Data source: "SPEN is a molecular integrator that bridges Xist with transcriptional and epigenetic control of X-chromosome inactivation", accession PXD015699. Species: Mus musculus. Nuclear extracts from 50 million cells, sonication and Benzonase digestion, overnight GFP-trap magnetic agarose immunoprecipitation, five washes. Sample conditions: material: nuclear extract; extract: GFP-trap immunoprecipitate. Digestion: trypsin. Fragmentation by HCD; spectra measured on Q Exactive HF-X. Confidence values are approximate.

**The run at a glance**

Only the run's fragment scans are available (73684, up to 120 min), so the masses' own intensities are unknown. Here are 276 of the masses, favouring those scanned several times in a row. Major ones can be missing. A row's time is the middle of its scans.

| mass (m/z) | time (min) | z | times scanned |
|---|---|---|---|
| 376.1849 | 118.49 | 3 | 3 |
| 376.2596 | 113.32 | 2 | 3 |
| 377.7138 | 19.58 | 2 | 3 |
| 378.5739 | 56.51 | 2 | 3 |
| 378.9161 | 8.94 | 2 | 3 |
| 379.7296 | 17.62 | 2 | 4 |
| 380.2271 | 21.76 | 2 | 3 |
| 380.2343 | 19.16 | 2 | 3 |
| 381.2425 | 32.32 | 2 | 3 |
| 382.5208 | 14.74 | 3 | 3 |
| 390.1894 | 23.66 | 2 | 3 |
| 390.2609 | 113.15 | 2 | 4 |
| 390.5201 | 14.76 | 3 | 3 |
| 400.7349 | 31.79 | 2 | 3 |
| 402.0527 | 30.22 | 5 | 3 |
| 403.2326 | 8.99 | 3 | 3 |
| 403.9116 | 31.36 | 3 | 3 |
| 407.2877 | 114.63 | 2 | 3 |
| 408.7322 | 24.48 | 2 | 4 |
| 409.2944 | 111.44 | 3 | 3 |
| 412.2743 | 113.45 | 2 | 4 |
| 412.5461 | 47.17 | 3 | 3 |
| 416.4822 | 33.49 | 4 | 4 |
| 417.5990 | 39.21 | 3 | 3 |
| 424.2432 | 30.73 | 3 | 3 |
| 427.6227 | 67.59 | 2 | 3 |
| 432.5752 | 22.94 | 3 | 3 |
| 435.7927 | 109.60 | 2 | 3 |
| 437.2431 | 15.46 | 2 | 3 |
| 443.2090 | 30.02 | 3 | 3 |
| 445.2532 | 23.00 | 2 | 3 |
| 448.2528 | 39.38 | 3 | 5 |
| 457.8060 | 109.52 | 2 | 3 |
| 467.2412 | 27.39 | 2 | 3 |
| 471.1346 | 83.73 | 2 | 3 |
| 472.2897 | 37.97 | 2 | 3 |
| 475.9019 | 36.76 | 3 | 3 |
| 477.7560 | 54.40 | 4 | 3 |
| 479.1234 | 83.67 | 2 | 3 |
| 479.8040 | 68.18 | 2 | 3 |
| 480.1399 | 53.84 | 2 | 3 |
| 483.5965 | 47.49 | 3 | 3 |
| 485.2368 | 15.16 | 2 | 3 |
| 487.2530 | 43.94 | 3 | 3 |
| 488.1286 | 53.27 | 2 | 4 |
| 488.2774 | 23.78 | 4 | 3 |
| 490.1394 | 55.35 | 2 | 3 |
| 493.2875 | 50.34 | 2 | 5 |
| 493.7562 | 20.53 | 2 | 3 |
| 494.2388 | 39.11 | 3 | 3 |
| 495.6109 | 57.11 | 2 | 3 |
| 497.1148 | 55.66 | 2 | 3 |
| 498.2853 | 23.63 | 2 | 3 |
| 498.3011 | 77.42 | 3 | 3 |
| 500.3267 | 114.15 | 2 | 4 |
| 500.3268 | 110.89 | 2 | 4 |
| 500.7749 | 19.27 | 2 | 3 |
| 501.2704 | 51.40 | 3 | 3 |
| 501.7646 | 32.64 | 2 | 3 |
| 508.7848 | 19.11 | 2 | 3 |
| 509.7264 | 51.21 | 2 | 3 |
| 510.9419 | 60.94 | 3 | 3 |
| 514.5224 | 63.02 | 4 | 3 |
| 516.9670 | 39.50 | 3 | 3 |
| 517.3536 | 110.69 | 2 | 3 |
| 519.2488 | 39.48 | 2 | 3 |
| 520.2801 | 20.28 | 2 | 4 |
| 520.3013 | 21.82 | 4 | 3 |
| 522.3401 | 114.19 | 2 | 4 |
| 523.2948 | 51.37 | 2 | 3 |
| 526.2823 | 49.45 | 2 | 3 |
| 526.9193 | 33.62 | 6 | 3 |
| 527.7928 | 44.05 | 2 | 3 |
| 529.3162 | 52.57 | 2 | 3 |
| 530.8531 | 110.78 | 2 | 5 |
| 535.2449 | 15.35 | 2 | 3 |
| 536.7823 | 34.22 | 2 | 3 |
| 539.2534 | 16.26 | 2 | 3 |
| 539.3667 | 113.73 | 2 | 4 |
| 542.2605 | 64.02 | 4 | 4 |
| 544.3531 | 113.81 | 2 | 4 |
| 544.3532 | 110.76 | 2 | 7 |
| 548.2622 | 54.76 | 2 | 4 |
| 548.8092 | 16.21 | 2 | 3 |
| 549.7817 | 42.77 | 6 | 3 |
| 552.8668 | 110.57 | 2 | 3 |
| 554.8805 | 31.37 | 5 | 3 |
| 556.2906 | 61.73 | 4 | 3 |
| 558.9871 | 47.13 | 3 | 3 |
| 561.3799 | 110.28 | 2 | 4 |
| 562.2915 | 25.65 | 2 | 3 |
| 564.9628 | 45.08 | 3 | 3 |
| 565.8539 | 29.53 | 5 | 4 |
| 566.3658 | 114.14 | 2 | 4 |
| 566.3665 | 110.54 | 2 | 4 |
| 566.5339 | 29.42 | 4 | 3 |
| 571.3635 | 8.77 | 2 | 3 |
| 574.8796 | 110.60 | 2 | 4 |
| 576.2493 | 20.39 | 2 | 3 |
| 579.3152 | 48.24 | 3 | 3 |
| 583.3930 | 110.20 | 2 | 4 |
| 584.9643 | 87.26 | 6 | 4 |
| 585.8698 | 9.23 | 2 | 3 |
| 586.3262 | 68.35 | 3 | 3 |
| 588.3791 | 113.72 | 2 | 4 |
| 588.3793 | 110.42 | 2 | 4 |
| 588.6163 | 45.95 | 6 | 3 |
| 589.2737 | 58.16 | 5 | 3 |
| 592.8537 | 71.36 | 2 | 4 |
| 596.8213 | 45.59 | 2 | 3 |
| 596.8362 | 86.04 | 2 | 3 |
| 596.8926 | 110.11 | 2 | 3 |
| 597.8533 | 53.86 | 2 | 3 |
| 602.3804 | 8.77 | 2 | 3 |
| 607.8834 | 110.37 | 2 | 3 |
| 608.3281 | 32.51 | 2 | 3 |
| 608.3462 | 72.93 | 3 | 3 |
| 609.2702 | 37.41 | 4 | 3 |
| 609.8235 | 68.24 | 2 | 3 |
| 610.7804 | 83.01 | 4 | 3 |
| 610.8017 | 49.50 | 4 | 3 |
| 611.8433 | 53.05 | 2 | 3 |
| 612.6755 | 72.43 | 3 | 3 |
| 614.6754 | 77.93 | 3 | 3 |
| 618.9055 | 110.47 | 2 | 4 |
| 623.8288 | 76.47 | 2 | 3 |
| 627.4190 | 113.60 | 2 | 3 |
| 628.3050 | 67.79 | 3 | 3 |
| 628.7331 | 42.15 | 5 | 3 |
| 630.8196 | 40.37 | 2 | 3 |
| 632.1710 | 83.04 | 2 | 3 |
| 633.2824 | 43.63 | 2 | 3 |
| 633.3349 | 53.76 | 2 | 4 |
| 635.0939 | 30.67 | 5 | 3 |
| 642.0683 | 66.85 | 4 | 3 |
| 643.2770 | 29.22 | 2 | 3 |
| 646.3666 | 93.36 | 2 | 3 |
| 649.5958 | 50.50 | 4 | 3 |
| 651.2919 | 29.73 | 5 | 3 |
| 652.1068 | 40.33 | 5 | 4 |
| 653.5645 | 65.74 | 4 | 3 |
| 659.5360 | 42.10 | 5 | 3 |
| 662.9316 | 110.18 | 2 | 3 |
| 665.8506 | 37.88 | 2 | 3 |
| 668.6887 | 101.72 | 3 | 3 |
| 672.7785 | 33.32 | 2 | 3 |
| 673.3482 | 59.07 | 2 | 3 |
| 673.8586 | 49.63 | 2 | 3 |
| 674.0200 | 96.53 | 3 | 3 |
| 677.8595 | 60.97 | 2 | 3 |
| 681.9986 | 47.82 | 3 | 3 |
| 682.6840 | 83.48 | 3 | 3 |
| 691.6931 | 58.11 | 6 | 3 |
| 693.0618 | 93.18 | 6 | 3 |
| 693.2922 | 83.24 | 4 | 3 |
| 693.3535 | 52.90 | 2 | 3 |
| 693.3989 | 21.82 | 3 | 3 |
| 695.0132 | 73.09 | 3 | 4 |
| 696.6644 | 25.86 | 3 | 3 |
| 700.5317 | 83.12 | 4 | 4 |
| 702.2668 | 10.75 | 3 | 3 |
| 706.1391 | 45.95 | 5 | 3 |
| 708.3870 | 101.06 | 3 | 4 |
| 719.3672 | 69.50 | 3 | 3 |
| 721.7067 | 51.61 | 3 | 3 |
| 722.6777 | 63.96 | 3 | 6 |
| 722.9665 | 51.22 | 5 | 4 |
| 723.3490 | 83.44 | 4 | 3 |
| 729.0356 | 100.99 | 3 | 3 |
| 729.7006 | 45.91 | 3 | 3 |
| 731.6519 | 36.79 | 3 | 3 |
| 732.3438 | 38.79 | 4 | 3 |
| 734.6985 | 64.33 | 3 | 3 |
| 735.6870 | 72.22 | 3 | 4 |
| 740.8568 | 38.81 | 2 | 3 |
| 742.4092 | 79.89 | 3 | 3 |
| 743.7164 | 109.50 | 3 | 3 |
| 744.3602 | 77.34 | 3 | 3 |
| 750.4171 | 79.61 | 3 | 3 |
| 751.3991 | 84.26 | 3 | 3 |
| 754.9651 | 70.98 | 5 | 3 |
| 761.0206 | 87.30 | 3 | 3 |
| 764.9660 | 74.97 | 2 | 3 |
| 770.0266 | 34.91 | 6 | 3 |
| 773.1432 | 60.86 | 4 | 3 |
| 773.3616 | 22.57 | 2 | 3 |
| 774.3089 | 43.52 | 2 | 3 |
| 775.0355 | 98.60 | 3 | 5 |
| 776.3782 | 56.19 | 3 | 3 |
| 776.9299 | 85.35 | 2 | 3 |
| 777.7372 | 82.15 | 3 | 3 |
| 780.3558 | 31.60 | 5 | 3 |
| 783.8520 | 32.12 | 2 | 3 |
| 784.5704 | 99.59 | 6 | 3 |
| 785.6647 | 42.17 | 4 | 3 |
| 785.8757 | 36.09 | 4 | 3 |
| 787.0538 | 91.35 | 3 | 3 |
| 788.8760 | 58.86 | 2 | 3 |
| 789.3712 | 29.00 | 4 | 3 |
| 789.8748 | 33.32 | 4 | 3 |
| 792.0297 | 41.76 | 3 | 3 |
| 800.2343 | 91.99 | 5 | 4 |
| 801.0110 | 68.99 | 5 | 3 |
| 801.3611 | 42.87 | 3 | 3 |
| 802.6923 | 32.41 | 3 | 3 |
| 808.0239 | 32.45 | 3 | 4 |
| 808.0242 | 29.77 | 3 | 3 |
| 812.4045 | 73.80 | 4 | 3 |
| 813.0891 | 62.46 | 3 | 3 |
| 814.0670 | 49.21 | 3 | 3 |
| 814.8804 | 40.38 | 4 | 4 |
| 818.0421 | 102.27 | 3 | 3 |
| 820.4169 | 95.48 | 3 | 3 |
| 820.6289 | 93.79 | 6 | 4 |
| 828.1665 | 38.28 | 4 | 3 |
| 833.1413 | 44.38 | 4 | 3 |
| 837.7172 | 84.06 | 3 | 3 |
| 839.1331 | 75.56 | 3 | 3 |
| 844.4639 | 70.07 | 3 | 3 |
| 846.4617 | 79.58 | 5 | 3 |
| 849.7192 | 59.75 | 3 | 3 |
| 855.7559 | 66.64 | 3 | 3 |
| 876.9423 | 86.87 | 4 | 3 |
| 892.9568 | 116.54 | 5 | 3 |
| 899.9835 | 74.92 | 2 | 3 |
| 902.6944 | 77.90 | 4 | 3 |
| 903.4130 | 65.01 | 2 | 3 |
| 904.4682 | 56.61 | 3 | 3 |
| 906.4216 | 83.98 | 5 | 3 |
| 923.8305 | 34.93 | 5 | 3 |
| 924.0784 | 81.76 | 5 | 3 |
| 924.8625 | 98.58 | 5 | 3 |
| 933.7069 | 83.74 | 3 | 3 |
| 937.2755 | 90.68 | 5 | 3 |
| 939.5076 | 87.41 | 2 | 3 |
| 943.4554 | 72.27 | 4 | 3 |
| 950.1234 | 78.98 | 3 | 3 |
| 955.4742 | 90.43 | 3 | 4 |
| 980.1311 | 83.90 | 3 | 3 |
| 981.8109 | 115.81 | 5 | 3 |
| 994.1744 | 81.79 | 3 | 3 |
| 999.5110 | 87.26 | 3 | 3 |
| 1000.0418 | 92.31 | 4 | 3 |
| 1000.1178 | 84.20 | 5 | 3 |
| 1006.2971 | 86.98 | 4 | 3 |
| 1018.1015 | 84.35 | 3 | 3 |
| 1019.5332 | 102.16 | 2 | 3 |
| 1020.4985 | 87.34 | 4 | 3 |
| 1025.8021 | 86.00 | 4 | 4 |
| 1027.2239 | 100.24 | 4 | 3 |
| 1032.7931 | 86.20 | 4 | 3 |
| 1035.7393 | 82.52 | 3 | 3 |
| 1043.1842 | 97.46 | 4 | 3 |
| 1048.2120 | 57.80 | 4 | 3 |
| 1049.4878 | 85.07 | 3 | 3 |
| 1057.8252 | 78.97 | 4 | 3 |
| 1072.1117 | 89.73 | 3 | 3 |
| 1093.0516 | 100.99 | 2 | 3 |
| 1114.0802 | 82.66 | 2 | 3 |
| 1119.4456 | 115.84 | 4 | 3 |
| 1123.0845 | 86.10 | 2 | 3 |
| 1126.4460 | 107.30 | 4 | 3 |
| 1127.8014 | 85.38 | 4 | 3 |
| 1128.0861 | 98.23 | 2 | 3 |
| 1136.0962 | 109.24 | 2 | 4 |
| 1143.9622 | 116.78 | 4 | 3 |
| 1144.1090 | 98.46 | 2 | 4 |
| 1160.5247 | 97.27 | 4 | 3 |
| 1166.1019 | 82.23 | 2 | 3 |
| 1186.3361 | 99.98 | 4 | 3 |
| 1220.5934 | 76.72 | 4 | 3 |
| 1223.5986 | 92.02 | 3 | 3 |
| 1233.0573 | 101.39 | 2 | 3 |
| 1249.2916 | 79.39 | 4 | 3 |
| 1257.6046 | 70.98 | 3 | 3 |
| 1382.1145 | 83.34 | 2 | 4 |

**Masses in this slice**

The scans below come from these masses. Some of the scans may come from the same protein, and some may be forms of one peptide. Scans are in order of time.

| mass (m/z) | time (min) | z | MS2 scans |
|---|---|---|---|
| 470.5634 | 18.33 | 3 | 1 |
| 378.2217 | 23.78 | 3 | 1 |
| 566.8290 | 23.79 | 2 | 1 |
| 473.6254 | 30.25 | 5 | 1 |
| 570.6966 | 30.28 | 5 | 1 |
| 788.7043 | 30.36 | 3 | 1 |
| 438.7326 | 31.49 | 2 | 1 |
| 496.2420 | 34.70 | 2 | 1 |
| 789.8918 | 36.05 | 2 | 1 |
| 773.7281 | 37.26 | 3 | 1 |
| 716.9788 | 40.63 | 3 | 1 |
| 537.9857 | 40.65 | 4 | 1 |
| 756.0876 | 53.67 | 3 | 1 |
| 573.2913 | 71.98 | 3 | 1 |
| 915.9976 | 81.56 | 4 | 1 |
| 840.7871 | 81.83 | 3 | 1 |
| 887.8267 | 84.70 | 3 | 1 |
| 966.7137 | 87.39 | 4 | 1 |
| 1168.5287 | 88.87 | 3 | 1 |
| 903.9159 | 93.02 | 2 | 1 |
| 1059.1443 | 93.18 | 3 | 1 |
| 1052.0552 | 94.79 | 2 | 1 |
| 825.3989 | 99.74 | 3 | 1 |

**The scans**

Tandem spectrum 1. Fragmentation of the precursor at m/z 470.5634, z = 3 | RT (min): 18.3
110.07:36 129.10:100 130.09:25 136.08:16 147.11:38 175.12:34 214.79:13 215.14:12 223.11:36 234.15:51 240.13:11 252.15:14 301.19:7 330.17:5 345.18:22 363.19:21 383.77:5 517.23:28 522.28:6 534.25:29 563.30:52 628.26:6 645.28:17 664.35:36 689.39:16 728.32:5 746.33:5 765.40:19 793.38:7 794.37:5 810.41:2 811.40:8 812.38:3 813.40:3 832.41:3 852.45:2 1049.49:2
Peak identities:
147.11	y1 +K
234.15	y2 +S
363.19	y3 +E
563.30	y5 +SI
664.35	y6 +T
765.40	y7 +T
517.23	b5
645.28	b6 +Q
746.33	b7 +T
129.10	y1-H2O
130.09	y1-NH3
345.18	y3-H2O
240.13	b2-H2O
628.26	b6-NH3
728.32	b7-H2O
330.17	internal-SIE
Candidate sequences:
1. KEGSDQTTSIESK (firm, 99%)
Protein: PHD finger protein 3 (Phf3, B2RQG2)

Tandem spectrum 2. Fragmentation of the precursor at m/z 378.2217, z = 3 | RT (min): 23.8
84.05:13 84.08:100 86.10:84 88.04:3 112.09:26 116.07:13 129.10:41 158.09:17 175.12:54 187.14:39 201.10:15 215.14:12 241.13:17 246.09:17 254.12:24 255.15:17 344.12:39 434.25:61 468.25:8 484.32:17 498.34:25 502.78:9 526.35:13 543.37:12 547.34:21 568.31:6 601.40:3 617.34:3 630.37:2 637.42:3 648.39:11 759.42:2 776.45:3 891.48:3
Peak identities:
434.25	y3 +MRK
547.34	y4 +I
648.39	y5 +T
776.45	y6 +Q
891.48	y7 +D
502.78	y8 2+ +L
129.10	y1-H2O
630.37	y5-H2O
759.42	y6-NH3
468.25	b4-NH3
568.31	b5-H2O
84.05	immonium Q-NH3
84.08	immonium K-NH3
86.10	immonium L/I
88.04	immonium D
112.09	immonium R-NH3
Candidate sequences:
1. KLDQTIMRK (firm, 99%)
Protein: SWI/SNF-related matrix-associated actin-dependent regulator of chromatin subfamily D member 1 (Smarcd1, Q61466) (or a close relative)

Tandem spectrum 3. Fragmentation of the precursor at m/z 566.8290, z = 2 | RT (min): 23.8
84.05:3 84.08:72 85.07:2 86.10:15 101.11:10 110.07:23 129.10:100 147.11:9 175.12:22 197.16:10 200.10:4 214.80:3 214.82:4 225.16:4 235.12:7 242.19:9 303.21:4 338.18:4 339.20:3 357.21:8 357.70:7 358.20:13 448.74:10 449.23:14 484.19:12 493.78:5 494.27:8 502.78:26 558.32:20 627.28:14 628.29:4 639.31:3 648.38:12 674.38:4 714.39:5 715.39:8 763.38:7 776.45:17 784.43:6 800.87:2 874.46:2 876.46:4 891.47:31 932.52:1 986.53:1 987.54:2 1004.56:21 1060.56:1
The same neutral mass as scan 2, at another charge and at about the same time. The peaks in common include that scan's y5, y6, y7 and y8 2+.
Peak identities:
147.11	y1 +K
303.21	y2 +R
648.38	y5 +TIM
776.45	y6 +Q
891.47	y7 +D
1004.56	y8 +L
502.78	y8 2+
242.19	b2 +KL
357.21	b3 +D
493.78	b8 2+
129.10	y1-H2O
494.27	y8-NH3 2+
225.16	b2-NH3
339.20	b3-H2O
101.11	a1
558.32	p-NH3 2+
84.05	immonium Q-NH3
84.08	immonium K-NH3
86.10	immonium L/I
Candidate sequences:
1. KLDQTIMRK (firm, 99%)
Protein: SWI/SNF-related matrix-associated actin-dependent regulator of chromatin subfamily D member 1 (Smarcd1, Q61466) (or a close relative)

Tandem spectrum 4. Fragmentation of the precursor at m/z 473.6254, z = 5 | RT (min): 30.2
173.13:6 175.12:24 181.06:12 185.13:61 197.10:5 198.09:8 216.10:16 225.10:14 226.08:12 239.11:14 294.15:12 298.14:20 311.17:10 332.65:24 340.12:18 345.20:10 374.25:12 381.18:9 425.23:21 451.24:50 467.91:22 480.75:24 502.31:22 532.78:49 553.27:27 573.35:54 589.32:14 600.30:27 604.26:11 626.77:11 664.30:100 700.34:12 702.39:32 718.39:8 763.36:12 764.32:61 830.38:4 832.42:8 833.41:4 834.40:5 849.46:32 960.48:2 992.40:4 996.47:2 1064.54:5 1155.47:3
Peak identities:
175.12	y1 +R
345.20	y5 2+
451.24	y7 2+ +PD
225.10	b2 +HS
340.12	b3 +D
604.26	b10 2+
834.40	y13-NH3 2+
197.10	a2
Candidate sequences:
1. HSDPWGRQDQQQPDRPFNR (good, 90%)
Protein: PHD finger protein 3 (Phf3, B2RQG2)
Probably mixed in: QNLSQFEAQARK [z=3] - y3 374.25, y4 502.31, y5 573.35, y6 702.39, y7 849.46

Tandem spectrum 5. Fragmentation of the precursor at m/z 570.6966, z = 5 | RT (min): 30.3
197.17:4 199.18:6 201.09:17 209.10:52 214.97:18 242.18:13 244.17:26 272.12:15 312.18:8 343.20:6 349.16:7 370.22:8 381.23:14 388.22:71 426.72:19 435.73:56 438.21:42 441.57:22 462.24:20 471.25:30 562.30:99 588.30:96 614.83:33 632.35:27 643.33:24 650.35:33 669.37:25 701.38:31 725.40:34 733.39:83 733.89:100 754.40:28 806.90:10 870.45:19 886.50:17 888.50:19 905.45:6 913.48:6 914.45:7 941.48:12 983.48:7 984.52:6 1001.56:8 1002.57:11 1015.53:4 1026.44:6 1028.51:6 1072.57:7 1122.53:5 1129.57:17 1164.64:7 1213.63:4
Peak identities:
588.30	y5
701.38	y6 +L
886.50	y8 +GK
1015.53	y9 +E
1072.57	y10 +G
1129.57	y11 +G
614.83	y12 2+ +V
650.35	y13 2+ +A
209.10	b2 +HA
438.21	b5 +ASA
349.16	b4-H2O
1122.53	b11-H2O
272.12	internal-AEA
Candidate sequences:
1. HAASAPPHNKEPLAEAVGGEGKLPSQEK (good, 90%)
Protein: PHD finger protein 3 (Phf3, B2RQG2)
Probably mixed in: LSAHTMLPGSK [z=2] - y4 388.22, y6 632.35, y7 733.39, b7 754.40, y8 870.45, y10 1028.51

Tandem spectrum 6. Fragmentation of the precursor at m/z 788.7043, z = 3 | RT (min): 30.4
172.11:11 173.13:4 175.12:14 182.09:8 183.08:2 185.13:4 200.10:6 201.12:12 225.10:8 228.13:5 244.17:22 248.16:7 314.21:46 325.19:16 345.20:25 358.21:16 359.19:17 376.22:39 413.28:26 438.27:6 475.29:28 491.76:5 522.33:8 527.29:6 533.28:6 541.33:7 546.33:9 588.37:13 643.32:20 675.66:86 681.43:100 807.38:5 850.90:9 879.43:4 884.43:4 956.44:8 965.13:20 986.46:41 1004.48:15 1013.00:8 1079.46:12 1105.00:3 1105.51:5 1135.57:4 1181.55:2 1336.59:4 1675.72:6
Same neutral mass as scan 4, at another charge and at about the same time. The peaks in common include scan 4's b2, y1 and y5 2+.
Peak identities:
175.12	y1 +R
533.28	y4 +PFN
345.20	y5 2+ +R
643.32	y10 2+
1013.00	y16 2+
675.66	y16 3+
225.10	b2 +HS
1079.46	b9
1675.72	b14
884.43	y7-NH3
1004.48	y16-NH3 2+
1105.51	y18-NH3 2+
Candidate sequences:
1. HSDPWGRQDQQQPDRPFNR (good, 90%)
Protein: PHD finger protein 3 (Phf3, B2RQG2)

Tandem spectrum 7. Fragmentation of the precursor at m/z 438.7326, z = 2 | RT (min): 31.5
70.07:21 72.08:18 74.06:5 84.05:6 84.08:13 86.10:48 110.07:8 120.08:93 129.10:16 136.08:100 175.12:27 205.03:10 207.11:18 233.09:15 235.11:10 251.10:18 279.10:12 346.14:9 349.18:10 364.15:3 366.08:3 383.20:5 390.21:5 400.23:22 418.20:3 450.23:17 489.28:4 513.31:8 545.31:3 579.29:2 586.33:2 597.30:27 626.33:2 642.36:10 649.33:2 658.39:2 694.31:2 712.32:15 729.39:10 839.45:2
Peak identities:
175.12	y1 +R
400.23	y3 +PQ
513.31	y4 +I
642.36	y5 +E
729.39	y6 +S
235.11	b2 +FS
364.15	b3 +E
383.20	y3-NH3
346.14	b3-H2O
207.11	a2
70.07	immonium P
84.05	immonium E-H2O
86.10	immonium L/I
120.08	immonium F
Candidate sequences:
1. FSEIPQR (firm, 99%)
Protein: SWI/SNF-related matrix-associated actin-dependent regulator of chromatin subfamily D member 1 (Smarcd1, Q61466) (or a close relative)
Probably mixed in: YDFTSSR [z=2] - b2 279.10, y3 349.18, y4 450.23, y5 597.30, y6 712.32

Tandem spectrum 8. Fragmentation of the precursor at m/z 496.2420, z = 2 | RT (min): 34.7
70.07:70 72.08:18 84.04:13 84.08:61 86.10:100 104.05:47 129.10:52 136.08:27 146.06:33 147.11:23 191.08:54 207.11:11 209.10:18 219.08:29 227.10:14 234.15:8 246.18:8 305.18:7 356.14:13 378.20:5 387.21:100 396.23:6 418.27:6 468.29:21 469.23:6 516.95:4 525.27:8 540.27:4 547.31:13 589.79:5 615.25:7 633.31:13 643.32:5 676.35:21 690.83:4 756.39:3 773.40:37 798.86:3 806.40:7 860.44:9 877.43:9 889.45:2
Peak identities:
147.11	y1 +K
234.15	y2 +S
305.18	y3 +A
547.31	y5 +EL
676.35	y6 +E
773.40	y7 +P
387.21	y7 2+
860.44	y8 +S
219.08	b2 +MS
129.10	y1-H2O
378.20	y7-H2O 2+
191.08	a2
227.10	internal-PE
356.14	internal-PEE
540.27	internal-PEELA
70.07	immonium P
84.04	immonium E-H2O
84.08	immonium K-NH3
86.10	immonium L/I
104.05	immonium M
Candidate sequences:
1. MSPEELASK (firm, 99%)
Protein: PHD finger protein 3 (Phf3, B2RQG2)

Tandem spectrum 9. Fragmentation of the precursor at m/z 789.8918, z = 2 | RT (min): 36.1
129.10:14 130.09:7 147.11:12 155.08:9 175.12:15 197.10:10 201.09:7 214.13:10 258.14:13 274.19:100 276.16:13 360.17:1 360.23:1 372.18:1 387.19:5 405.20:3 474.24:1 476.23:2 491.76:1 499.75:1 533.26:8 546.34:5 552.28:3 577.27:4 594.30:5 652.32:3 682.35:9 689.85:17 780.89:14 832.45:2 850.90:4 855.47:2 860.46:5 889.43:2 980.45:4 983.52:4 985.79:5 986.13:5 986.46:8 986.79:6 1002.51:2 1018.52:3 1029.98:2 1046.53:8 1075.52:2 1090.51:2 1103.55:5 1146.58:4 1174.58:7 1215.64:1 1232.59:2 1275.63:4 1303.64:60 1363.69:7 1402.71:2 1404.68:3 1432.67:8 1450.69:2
Peak identities:
147.11	y1 +K
276.16	y2 +E
405.20	y3 +E
476.23	y4 +A
533.26	y5 +G
360.17	y7 2+ +GE
889.43	y9 +GL
1002.51	y10 +L
1215.64	y12 +GR
689.85	y13 2+ +Y
201.09	b2 +AE
577.27	b5 +YGR
860.46	b8 +LGL
1046.53	b10 +GE
1103.55	b11 +G
552.28	b11 2+
1174.58	b12 +A
1303.64	b13 +E
652.32	b13 2+
1432.67	b14 +E
129.10	y1-H2O
130.09	y1-NH3
258.14	y2-H2O
387.19	y3-H2O
1146.58	a12
1275.63	a13
1404.68	a14
780.89	p-H2O 2+
214.13	internal-GR
Candidate sequences:
1. AEYGRLGLGEGAEEK (firm, 99%)
Protein: Regulator of chromosome condensation (Rcc1, Q8VE37)

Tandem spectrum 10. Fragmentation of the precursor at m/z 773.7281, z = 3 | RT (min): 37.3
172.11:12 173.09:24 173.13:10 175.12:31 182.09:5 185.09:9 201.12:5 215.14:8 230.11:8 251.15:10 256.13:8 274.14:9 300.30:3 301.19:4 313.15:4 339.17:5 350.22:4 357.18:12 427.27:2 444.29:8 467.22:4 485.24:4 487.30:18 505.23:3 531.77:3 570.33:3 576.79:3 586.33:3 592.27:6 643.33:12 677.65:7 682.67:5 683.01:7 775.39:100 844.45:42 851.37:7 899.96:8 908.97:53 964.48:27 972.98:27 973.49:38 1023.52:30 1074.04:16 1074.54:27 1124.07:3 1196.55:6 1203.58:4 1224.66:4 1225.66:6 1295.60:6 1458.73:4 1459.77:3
Peak identities:
175.12	y1 +R
487.30	y4 +VNV
570.33	y10 2+
844.45	y15 2+
908.97	y16 2+ +E
1074.04	y19 2+ +TTQ
173.09	b2 +TA
274.14	b3 +T
899.96	y16-H2O 2+
964.48	y17-NH3 2+
256.13	b3-H2O
357.18	b4-H2O
485.24	b5-H2O
230.11	internal-TQ
1074.54	y19 2+ isotope
Candidate sequences:
1. TATTQETDGFQVKRPGDVNVR (good, 90%)
Protein: SWI/SNF-related matrix-associated actin-dependent regulator of chromatin subfamily D member 1 (Smarcd1, Q61466)

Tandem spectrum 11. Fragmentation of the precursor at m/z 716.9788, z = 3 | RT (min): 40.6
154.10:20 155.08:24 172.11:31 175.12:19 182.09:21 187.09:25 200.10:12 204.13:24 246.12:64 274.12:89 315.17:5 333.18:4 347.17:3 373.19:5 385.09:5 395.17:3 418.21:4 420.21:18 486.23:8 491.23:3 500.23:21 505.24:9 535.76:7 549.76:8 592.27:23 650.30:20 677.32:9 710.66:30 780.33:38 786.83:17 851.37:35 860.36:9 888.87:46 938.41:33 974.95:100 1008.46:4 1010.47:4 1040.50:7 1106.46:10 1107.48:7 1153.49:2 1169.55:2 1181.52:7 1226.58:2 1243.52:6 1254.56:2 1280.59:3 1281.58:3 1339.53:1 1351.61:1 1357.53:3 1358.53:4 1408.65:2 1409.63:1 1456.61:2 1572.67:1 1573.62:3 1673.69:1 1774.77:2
Peak identities:
204.13	y2 +GK
333.18	y3 +E
420.21	y4 +S
1106.46	y10
1243.52	y11 +H
786.83	y15 2+
860.36	y16 2+ +F
888.87	y17 2+ +G
938.41	y18 2+ +V
274.12	b2 +SW
373.19	b3 +V
1281.58	b12
315.17	y3-H2O
851.37	y16-H2O 2+
246.12	a2
Candidate sequences:
1. SWVGFSGGQHHTVCMDSEGK (firm, 99%)
Protein: Regulator of chromosome condensation (Rcc1, Q8VE37)

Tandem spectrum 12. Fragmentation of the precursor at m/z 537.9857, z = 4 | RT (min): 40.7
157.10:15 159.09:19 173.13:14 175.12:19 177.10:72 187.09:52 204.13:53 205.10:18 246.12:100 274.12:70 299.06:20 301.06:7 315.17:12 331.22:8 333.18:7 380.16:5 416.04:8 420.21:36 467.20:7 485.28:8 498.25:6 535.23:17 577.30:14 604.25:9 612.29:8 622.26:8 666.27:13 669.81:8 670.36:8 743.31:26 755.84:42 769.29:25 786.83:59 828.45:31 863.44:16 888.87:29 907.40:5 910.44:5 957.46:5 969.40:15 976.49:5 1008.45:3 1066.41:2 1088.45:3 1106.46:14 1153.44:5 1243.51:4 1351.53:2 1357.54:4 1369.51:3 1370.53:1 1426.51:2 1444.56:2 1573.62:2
Same neutral mass as scan 11, at another charge and at about the same time. Recurring here: that scan's b2, y2, y3, y4, y10, y11, y15 2+ and y17 2+.
Peak identities:
204.13	y2 +GK
333.18	y3 +E
420.21	y4 +S
535.23	y5 +D
666.27	y6 +M
769.29	y7 +C
969.40	y9 +TV
1106.46	y10 +H
1243.51	y11 +H
622.26	y11 2+
743.31	y14 2+ +GGQ
786.83	y15 2+ +S
888.87	y17 2+ +GF
274.12	b2 +SW
315.17	y3-H2O
1088.45	y10-H2O
246.12	a2
157.10	internal-VG
177.10	internal-GF-CO
205.10	internal-GF
380.16	internal-GGQH
159.09	immonium W
Candidate sequences:
1. SWVGFSGGQHHTVCMDSEGK (firm, 99%)
Protein: Regulator of chromosome condensation (Rcc1, Q8VE37)

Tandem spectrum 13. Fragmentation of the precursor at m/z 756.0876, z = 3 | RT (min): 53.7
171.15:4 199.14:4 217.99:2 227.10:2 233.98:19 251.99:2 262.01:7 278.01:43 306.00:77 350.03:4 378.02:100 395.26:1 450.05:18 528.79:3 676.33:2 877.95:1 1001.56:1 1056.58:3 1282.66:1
Peak identities:
676.33	y6
1001.56	y9 +LLV
877.95	y17 2+
199.14	b2 +VV
395.26	b4-H2O
171.15	a2
Candidate sequences:
1. VVLTVSSGGQHTVLLVKDQAQS (tentative, 60%)
Protein: Regulator of chromosome condensation (Rcc1, Q8VE37), if the peptide is right

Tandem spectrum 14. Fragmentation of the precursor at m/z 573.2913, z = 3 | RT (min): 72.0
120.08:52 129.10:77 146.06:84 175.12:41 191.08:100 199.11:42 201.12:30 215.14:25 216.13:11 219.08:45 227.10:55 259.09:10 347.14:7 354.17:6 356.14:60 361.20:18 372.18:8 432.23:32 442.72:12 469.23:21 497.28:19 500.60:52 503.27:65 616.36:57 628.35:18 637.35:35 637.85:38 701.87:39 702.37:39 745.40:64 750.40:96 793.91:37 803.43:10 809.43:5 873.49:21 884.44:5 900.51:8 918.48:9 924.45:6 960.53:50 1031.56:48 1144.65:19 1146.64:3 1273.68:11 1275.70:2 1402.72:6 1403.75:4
Relative to scan 8, this peptide measures about 726.38 Da heavier. Shared peaks include scan 8's b2. Moved by the same mass, divided by the ion's charge: scan 8's y1 to 873.49 (y7 here), y2 to 960.53 (y8 here), y3 to 1031.56 (y9 here), y6 to 1402.72 (y12 here), y7 2+ to 750.40 (y13 2+ here).
Peak identities:
175.12	y1 +R
361.20	y2 +W
432.23	y3 +A
503.27	y4 +A
616.36	y5 +L
745.40	y6 +E
873.49	y7 +K
960.53	y8 +S
1031.56	y9 +A
1144.65	y10 +L
637.35	y11 2+ +E
1402.72	y12 +E
701.87	y12 2+
750.40	y13 2+ +P
500.60	y13 3+
793.91	y14 2+ +S
219.08	b2 +MS
628.35	y11-H2O 2+
191.08	a2
199.11	internal-PE-CO
216.13	internal-SK
227.10	internal-PE
259.09	internal-EE
354.17	internal-EEL-H2O
356.14	internal-PEE
372.18	internal-EEL
469.23	internal-PEEL
637.85	y11 2+ isotope
702.37	y12 2+ isotope
Candidate sequences:
1. MSPEELASKELAAWR (firm, 99%)
Protein: PHD finger protein 3 (Phf3, B2RQG2)

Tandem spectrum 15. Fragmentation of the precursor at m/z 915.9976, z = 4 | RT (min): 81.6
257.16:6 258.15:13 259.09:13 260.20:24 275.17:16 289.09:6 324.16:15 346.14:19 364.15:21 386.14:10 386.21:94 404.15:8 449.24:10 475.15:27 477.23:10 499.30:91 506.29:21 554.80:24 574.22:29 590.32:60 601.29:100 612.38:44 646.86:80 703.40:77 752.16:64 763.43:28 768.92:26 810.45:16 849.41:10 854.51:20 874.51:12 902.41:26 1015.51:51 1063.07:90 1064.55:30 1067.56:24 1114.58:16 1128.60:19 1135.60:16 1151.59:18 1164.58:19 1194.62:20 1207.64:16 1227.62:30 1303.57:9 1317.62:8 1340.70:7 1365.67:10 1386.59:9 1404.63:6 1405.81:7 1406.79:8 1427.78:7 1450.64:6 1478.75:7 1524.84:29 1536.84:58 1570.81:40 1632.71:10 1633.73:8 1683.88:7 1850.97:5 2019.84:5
Peak identities:
275.17	y2 +QK
601.29	y5 +PND
902.41	y8 +SVD
1015.51	y9 +I
1114.58	y10 +V
1365.67	y12 +NH
1478.75	y13 +I
1063.07	y19 2+
1128.60	y20 2+ +M
364.15	b3 +FSE
477.23	b4 +I
554.80	b9 2+
590.32	b10 2+ +A
646.86	b11 2+ +L
1405.81	b12 +L
703.40	b12 2+
1536.84	b13 +M
768.92	b13 2+
257.16	y2-H2O
258.15	y2-NH3
346.14	b3-H2O
449.24	a4
324.16	internal-PPE
Candidate sequences:
1. FSEIPQRLHALLMPPEPIIINHVISVDPNDQK (good, 90%)
Protein: SWI/SNF-related matrix-associated actin-dependent regulator of chromatin subfamily D member 1 (Smarcd1, Q61466)

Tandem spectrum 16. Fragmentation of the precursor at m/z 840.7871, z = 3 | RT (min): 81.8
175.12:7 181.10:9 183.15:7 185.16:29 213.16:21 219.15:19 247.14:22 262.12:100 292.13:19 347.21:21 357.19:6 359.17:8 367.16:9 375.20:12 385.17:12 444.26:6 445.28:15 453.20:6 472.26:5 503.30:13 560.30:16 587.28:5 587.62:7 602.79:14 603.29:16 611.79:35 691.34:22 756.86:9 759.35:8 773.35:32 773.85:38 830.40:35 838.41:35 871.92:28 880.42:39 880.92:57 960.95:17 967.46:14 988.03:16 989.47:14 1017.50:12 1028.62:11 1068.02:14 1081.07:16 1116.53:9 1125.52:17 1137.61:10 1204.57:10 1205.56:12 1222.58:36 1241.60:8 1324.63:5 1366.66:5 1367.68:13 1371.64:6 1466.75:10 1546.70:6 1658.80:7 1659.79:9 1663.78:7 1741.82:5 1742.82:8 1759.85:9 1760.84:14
Peak identities:
503.30	y4
1028.62	y9
988.03	y18 2+
1081.07	y19 2+ +W
1137.61	y20 2+ +L
247.14	b2 +VF
1205.56	b10-NH3
603.29	b10-NH3 2+
219.15	a2
292.13	internal-GSF
357.19	internal-LWG
Candidate sequences:
1. VFLWGSFRDNNGVIGLLEPMKK (good, 90%)
Protein: Regulator of chromosome condensation (Rcc1, Q8VE37)
Probably mixed in: GGFLPPEEIKERFDSNCITPGTEFMDNLAK [z=4] - b3 262.12, b4 375.20, y4 445.28, b5 472.26, y5 560.30, y6 691.34, y7 838.41, y8 967.46, y10 1125.52, y11 1222.58

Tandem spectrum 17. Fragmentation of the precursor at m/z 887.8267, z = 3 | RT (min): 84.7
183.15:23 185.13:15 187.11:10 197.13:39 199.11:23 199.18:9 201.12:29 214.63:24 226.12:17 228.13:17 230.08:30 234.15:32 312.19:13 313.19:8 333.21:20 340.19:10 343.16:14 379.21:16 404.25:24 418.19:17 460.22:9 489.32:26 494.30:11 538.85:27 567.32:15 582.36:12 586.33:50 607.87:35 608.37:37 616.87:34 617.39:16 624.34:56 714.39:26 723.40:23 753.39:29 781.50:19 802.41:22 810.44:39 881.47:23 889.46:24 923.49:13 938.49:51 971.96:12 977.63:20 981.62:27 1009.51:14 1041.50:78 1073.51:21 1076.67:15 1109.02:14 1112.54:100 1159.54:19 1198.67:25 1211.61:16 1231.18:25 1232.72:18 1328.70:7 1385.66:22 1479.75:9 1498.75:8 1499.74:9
Peak identities:
234.15	y2 +SK
333.21	y3 +V
404.25	y4 +A
567.32	y5 +Y
624.34	y6 +G
723.40	y7 +V
810.44	y8 +S
881.47	y9 +A
938.49	y10 +G
1041.50	y11 +C
1112.54	y12 +A
1211.61	y13 +V
1385.66	y15 +SS
1231.18	y25 2+
201.12	b2 +SI
494.30	b5-H2O
187.11	internal-VS
197.13	internal-PV
199.11	internal-PT
312.19	internal-IPT
Candidate sequences:
1. SIPTLISRLPVVSSVACGASVGYAVSK (firm, 99%)
Protein: Regulator of chromosome condensation (Rcc1, Q8VE37)

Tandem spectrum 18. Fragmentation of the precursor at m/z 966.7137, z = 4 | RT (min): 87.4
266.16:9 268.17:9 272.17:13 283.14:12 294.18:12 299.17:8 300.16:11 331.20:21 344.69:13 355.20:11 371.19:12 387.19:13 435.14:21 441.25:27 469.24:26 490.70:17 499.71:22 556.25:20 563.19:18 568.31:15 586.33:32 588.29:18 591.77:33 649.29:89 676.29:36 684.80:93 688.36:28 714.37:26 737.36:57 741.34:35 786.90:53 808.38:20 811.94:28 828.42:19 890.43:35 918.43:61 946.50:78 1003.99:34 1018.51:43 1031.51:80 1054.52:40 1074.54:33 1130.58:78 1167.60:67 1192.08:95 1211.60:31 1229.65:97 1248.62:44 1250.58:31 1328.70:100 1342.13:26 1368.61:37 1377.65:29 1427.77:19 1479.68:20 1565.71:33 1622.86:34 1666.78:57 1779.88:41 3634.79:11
Peak identities:
331.20	y3 +SPK
588.29	y5 +QE
1250.58	y10
1565.71	y13 +SDL
1666.78	y14 +T
1779.88	y15 +L
890.43	y15 2+
1003.99	y17 2+ +NI
1054.52	y18 2+ +T
1192.08	y21 2+ +SST
1248.62	y22 2+ +L
918.43	y25 3+ +ADA
499.71	b9 2+
556.25	b10 2+ +L
591.77	b11 2+ +A
649.29	b12 2+ +D
1368.61	b13 +A
684.80	b13 2+
741.34	b14 2+ +L
828.42	y7-NH3
490.70	b9-H2O 2+
676.29	b13-NH3 2+
300.16	internal-LAD
371.19	internal-LADA
387.19	internal-EEK
Candidate sequences:
1. KHSDNEAESLADALSSTTNILTSDLFEEEKQESPK (good, 90%)
Protein: PHD finger protein 3 (Phf3, B2RQG2)

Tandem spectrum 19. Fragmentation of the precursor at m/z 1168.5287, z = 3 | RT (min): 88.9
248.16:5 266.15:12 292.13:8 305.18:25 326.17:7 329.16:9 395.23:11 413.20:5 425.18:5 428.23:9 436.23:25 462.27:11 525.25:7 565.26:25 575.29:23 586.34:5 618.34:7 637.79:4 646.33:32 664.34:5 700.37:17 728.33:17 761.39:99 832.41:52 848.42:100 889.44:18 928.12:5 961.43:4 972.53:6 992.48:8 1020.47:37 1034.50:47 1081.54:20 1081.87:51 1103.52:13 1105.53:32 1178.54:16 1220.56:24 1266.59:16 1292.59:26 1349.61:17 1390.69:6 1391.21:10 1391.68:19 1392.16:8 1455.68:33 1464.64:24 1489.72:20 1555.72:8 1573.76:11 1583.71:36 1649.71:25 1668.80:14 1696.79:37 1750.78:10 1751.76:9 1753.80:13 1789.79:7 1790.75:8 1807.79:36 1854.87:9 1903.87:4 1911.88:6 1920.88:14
Peak identities:
305.18	y3 +TGK
436.23	y4 +M
565.26	y5 +E
664.34	y6 +V
761.39	y7 +P
848.42	y8 +S
1034.50	y9 +W
1105.53	y10 +A
1220.56	y11 +D
1349.61	y12 +E
1464.64	y13 +D
1649.71	y15 +GQ
1807.79	y17 +GT
1920.88	y18 +L
329.16	b3 +DGR
428.23	b4 +V
575.29	b5 +F
646.33	b6 +A
832.41	b7 +W
889.44	b8 +G
1020.47	b9 +M
1178.54	b11 +GT
1292.59	b12 +N
728.33	b13 2+ +Y
1583.71	b14 +Q
1696.79	b15 +L
1753.80	b16 +G
1854.87	b17 +T
1911.88	b18 +G
1790.75	y17-NH3
637.79	b12-H2O 2+
618.34	a6
992.48	a9
1555.72	a14
1668.80	a15
292.13	internal-YQ
413.20	internal-SPVE
Candidate sequences:
1. DGRVFAWGMGTNYQLGTGQDEDAWSPVEMTGK (firm, 99%)
Protein: Regulator of chromosome condensation (Rcc1, Q8VE37)

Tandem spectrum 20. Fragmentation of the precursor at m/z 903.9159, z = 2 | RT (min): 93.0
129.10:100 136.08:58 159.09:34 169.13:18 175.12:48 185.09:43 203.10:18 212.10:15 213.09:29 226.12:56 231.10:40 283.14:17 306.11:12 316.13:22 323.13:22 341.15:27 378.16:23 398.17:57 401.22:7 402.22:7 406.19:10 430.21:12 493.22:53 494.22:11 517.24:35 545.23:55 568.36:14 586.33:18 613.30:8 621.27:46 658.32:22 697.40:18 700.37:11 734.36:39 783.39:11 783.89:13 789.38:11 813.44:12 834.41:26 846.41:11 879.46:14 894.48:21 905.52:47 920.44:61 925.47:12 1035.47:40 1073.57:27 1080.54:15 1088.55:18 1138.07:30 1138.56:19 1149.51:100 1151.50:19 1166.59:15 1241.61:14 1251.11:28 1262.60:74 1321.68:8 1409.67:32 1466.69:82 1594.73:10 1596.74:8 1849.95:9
Peak identities:
175.12	y1 +R
406.19	y3 +QC
493.22	y4 +S
621.27	y5 +Q
734.36	y6 +L
920.44	y7 +W
1035.47	y8 +D
1149.51	y9 +N
1262.60	y10 +I
1409.67	y11 +F
1466.69	y12 +G
1594.73	y13 +Q
846.41	y14 2+ +P
213.09	b2 +DP
341.15	b3 +Q
398.17	b4 +G
545.23	b5 +F
658.32	b6 +I
789.38	y13-NH3 2+
323.13	b3-H2O
185.09	a2
517.24	a5
226.12	internal-PQ
283.14	internal-PQG
430.21	internal-PQGF
159.09	immonium W
Candidate sequences:
1. DPQGFINDWLQSQCR (firm, 99%)
Protein: SWI/SNF-related matrix-associated actin-dependent regulator of chromatin subfamily D member 1 (Smarcd1, Q61466)

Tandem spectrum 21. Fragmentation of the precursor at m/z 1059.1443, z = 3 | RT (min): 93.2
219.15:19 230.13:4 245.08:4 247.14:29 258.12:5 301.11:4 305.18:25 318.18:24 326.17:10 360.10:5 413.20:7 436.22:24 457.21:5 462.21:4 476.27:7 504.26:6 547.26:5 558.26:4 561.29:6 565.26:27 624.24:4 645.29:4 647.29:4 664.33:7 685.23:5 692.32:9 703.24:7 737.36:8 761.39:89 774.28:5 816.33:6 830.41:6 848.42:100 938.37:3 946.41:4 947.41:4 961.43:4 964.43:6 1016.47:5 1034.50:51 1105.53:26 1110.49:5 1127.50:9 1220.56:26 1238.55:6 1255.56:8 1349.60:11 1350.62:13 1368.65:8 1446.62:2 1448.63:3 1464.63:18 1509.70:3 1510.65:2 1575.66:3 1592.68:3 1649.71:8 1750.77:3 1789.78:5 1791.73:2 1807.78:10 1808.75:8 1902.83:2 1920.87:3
Against scan 19, the neutral mass is about 328.15 Da lighter. Recurring here: that scan's y9, y10, y11, y12, y13, y15, y17 and y18. Shifted by that mass: scan 19's b5 to 247.14 (b2 here), b6 to 318.18 (b3 here), b7 to 504.26 (b4 here), b8 to 561.29 (b5 here), b9 to 692.32 (b6 here).
Peak identities:
305.18	y3 +TGK
436.22	y4 +M
565.26	y5 +E
664.33	y6 +V
761.39	y7 +P
848.42	y8 +S
1034.50	y9 +W
1105.53	y10 +A
1220.56	y11 +D
1349.60	y12 +E
1464.63	y13 +D
1592.68	y14 +Q
1649.71	y15 +G
1750.77	y16 +T
1807.78	y17 +G
1920.87	y18 +L
247.14	b2 +VF
318.18	b3 +A
504.26	b4 +W
561.29	b5 +G
692.32	b6 +M
964.43	b9 +GTN
1127.50	b10 +Y
1255.56	b11 +Q
1368.65	b12 +L
547.26	y5-H2O
830.41	y8-H2O
1446.62	y13-H2O
1575.66	y14-NH3
1789.78	y17-H2O
946.41	b9-H2O
947.41	b9-NH3
1238.55	b11-NH3
1350.62	b12-H2O
1509.70	b14-NH3
219.15	a2
476.27	a4
230.13	internal-AW-CO
245.08	internal-DE
258.12	internal-AW
301.11	internal-GQD
360.10	internal-DED
413.20	internal-SPVE
457.21	internal-PVEM
558.26	internal-PVEMT
Candidate sequences:
1. VFAWGMGTNYQLGTGQDEDAWSPVEMTGK (firm, 99%)
Protein: Regulator of chromosome condensation (Rcc1, Q8VE37)

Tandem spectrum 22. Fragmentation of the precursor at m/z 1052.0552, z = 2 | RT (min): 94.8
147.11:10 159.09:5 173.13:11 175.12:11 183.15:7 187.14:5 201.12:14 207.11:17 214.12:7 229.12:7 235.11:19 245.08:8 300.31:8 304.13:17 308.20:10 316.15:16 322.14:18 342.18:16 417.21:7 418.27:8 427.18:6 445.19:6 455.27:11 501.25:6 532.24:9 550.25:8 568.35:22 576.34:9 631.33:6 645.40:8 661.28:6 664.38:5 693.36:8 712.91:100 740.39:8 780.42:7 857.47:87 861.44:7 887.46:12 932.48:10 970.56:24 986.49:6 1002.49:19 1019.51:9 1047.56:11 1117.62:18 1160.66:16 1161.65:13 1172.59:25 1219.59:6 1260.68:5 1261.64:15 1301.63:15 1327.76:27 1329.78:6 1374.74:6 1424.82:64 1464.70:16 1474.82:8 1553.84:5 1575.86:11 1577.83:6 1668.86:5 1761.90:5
Peak identities:
147.11	y1 +K
418.27	y4 +ATV
645.40	y6 +NI
857.47	y8 +PD
970.56	y9 +I
1117.62	y10 +F
1327.76	y12 +PL
664.38	y12 2+
1424.82	y13 +P
712.91	y13 2+
1553.84	y14 +E
1668.86	y15 +D
235.11	b2 +SF
322.14	b3 +S
550.25	b5 +LD
986.49	b9
304.13	b3-H2O
417.21	b4-H2O
532.24	b5-H2O
661.28	b6-H2O
207.11	a2
173.13	internal-SL-CO
201.12	internal-SL
229.12	internal-LD
245.08	internal-DE
308.20	internal-PPL
316.15	internal-SLD
445.19	internal-SLDE
455.27	internal-PPLF
568.35	internal-PPLFI
Candidate sequences:
1. SFSLDEPPLFIPDNIATVK (firm, 99%)
Protein: PHD finger protein 3 (Phf3, B2RQG2)

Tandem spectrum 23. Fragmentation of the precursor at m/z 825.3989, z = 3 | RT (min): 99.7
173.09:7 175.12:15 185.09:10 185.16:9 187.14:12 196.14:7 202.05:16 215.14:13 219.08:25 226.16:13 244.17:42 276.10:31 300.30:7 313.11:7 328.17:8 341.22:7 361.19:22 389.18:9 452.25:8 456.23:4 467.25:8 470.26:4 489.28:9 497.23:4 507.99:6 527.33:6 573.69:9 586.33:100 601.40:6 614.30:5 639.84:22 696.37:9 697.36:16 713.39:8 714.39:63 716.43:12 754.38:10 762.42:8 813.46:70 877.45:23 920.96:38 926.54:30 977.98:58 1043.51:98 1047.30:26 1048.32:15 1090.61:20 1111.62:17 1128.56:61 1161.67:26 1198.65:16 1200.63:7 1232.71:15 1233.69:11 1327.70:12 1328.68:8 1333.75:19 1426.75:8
Peak identities:
175.12	y1 +R
639.84	y11 2+
697.36	y12 2+ +D
754.38	y13 2+ +N
877.45	y15 2+ +FV
920.96	y16 2+ +S
977.98	y17 2+ +N
1043.51	y18 2+ +M
1128.56	y20 2+ +GI
219.08	b2 +AM[+15.9949]
276.10	b3 +G
389.18	b4 +I
456.23	b5-CH4SO
361.19	a4
Candidate sequences:
1. AM[+15.9949]GIMNSFVNDIFERIASEASR (good, 90%)
Protein: Histone H2B type 1-F/J/L (H2bc7, P10853) (or a close relative)

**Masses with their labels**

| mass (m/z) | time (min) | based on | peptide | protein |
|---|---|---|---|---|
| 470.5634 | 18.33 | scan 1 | KEGSDQTTSIESK | Phf3 |
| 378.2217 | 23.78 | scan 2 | KLDQTIMRK | Smarcd1 (or a close relative) |
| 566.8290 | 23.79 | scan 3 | KLDQTIMRK | Smarcd1 (or a close relative) |
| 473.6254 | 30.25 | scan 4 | HSDPWGRQDQQQPDRPFNR | Phf3 |
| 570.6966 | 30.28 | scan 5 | HAASAPPHNKEPLAEAVGGEGKLPSQEK | Phf3 |
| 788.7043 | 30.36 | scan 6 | HSDPWGRQDQQQPDRPFNR | Phf3 |
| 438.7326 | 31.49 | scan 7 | FSEIPQR | Smarcd1 (or a close relative) |
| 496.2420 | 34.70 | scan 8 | MSPEELASK | Phf3 |
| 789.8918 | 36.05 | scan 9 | AEYGRLGLGEGAEEK | Rcc1 |
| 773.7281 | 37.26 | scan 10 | TATTQETDGFQVKRPGDVNVR | Smarcd1 |
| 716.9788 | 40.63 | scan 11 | SWVGFSGGQHHTVCMDSEGK | Rcc1 |
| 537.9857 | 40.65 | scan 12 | SWVGFSGGQHHTVCMDSEGK | Rcc1 |
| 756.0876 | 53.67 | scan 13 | VVLTVSSGGQHTVLLVKDQAQS (uncertain) | Rcc1, if the peptide is right |
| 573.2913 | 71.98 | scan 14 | MSPEELASKELAAWR | Phf3 |
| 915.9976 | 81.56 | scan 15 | FSEIPQRLHALLMPPEPIIINHVISVDPNDQK | Smarcd1 |
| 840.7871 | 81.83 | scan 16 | VFLWGSFRDNNGVIGLLEPMKK | Rcc1 |
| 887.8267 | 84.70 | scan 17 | SIPTLISRLPVVSSVACGASVGYAVSK | Rcc1 |
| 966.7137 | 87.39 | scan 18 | KHSDNEAESLADALSSTTNILTSDLFEEEKQESPK | Phf3 |
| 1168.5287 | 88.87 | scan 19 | DGRVFAWGMGTNYQLGTGQDEDAWSPVEMTGK | Rcc1 |
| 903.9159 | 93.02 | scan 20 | DPQGFINDWLQSQCR | Smarcd1 |
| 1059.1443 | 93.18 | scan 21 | VFAWGMGTNYQLGTGQDEDAWSPVEMTGK | Rcc1 |
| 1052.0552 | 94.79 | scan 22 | SFSLDEPPLFIPDNIATVK | Phf3 |
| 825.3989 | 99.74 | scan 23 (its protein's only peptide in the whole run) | AM[+15.9949]GIMNSFVNDIFERIASEASR | H2bc7 (or a close relative) (rests on one peptide) |

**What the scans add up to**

- Scans 1, 4, 5, 6, 8, 14, 18 and 22: 7 peptides of PHD finger protein 3 (Phf3, B2RQG2). These scans cover residues 658-689, 992-1006, 1125-1159, 1663-1690 and 1881-1899 of its 2025 residues.
- Scans 2, 3, 7, 10, 15 and 20: 5 peptides of SWI/SNF-related matrix-associated actin-dependent regulator of chromatin subfamily D member 1 (Smarcd1, Q61466). These scans cover residues 156-164, 261-281, 354-385 and 447-461 of its 515 residues. 2 of the peptides could also come from a close relative.
- Scans 9, 11, 12, 16, 17, 19 and 21: 6 peptides of Regulator of chromosome condensation (Rcc1, Q8VE37). These scans cover residues 140-161, 295-314 and 321-394 of its 421 residues. Scan 13 may belong here too.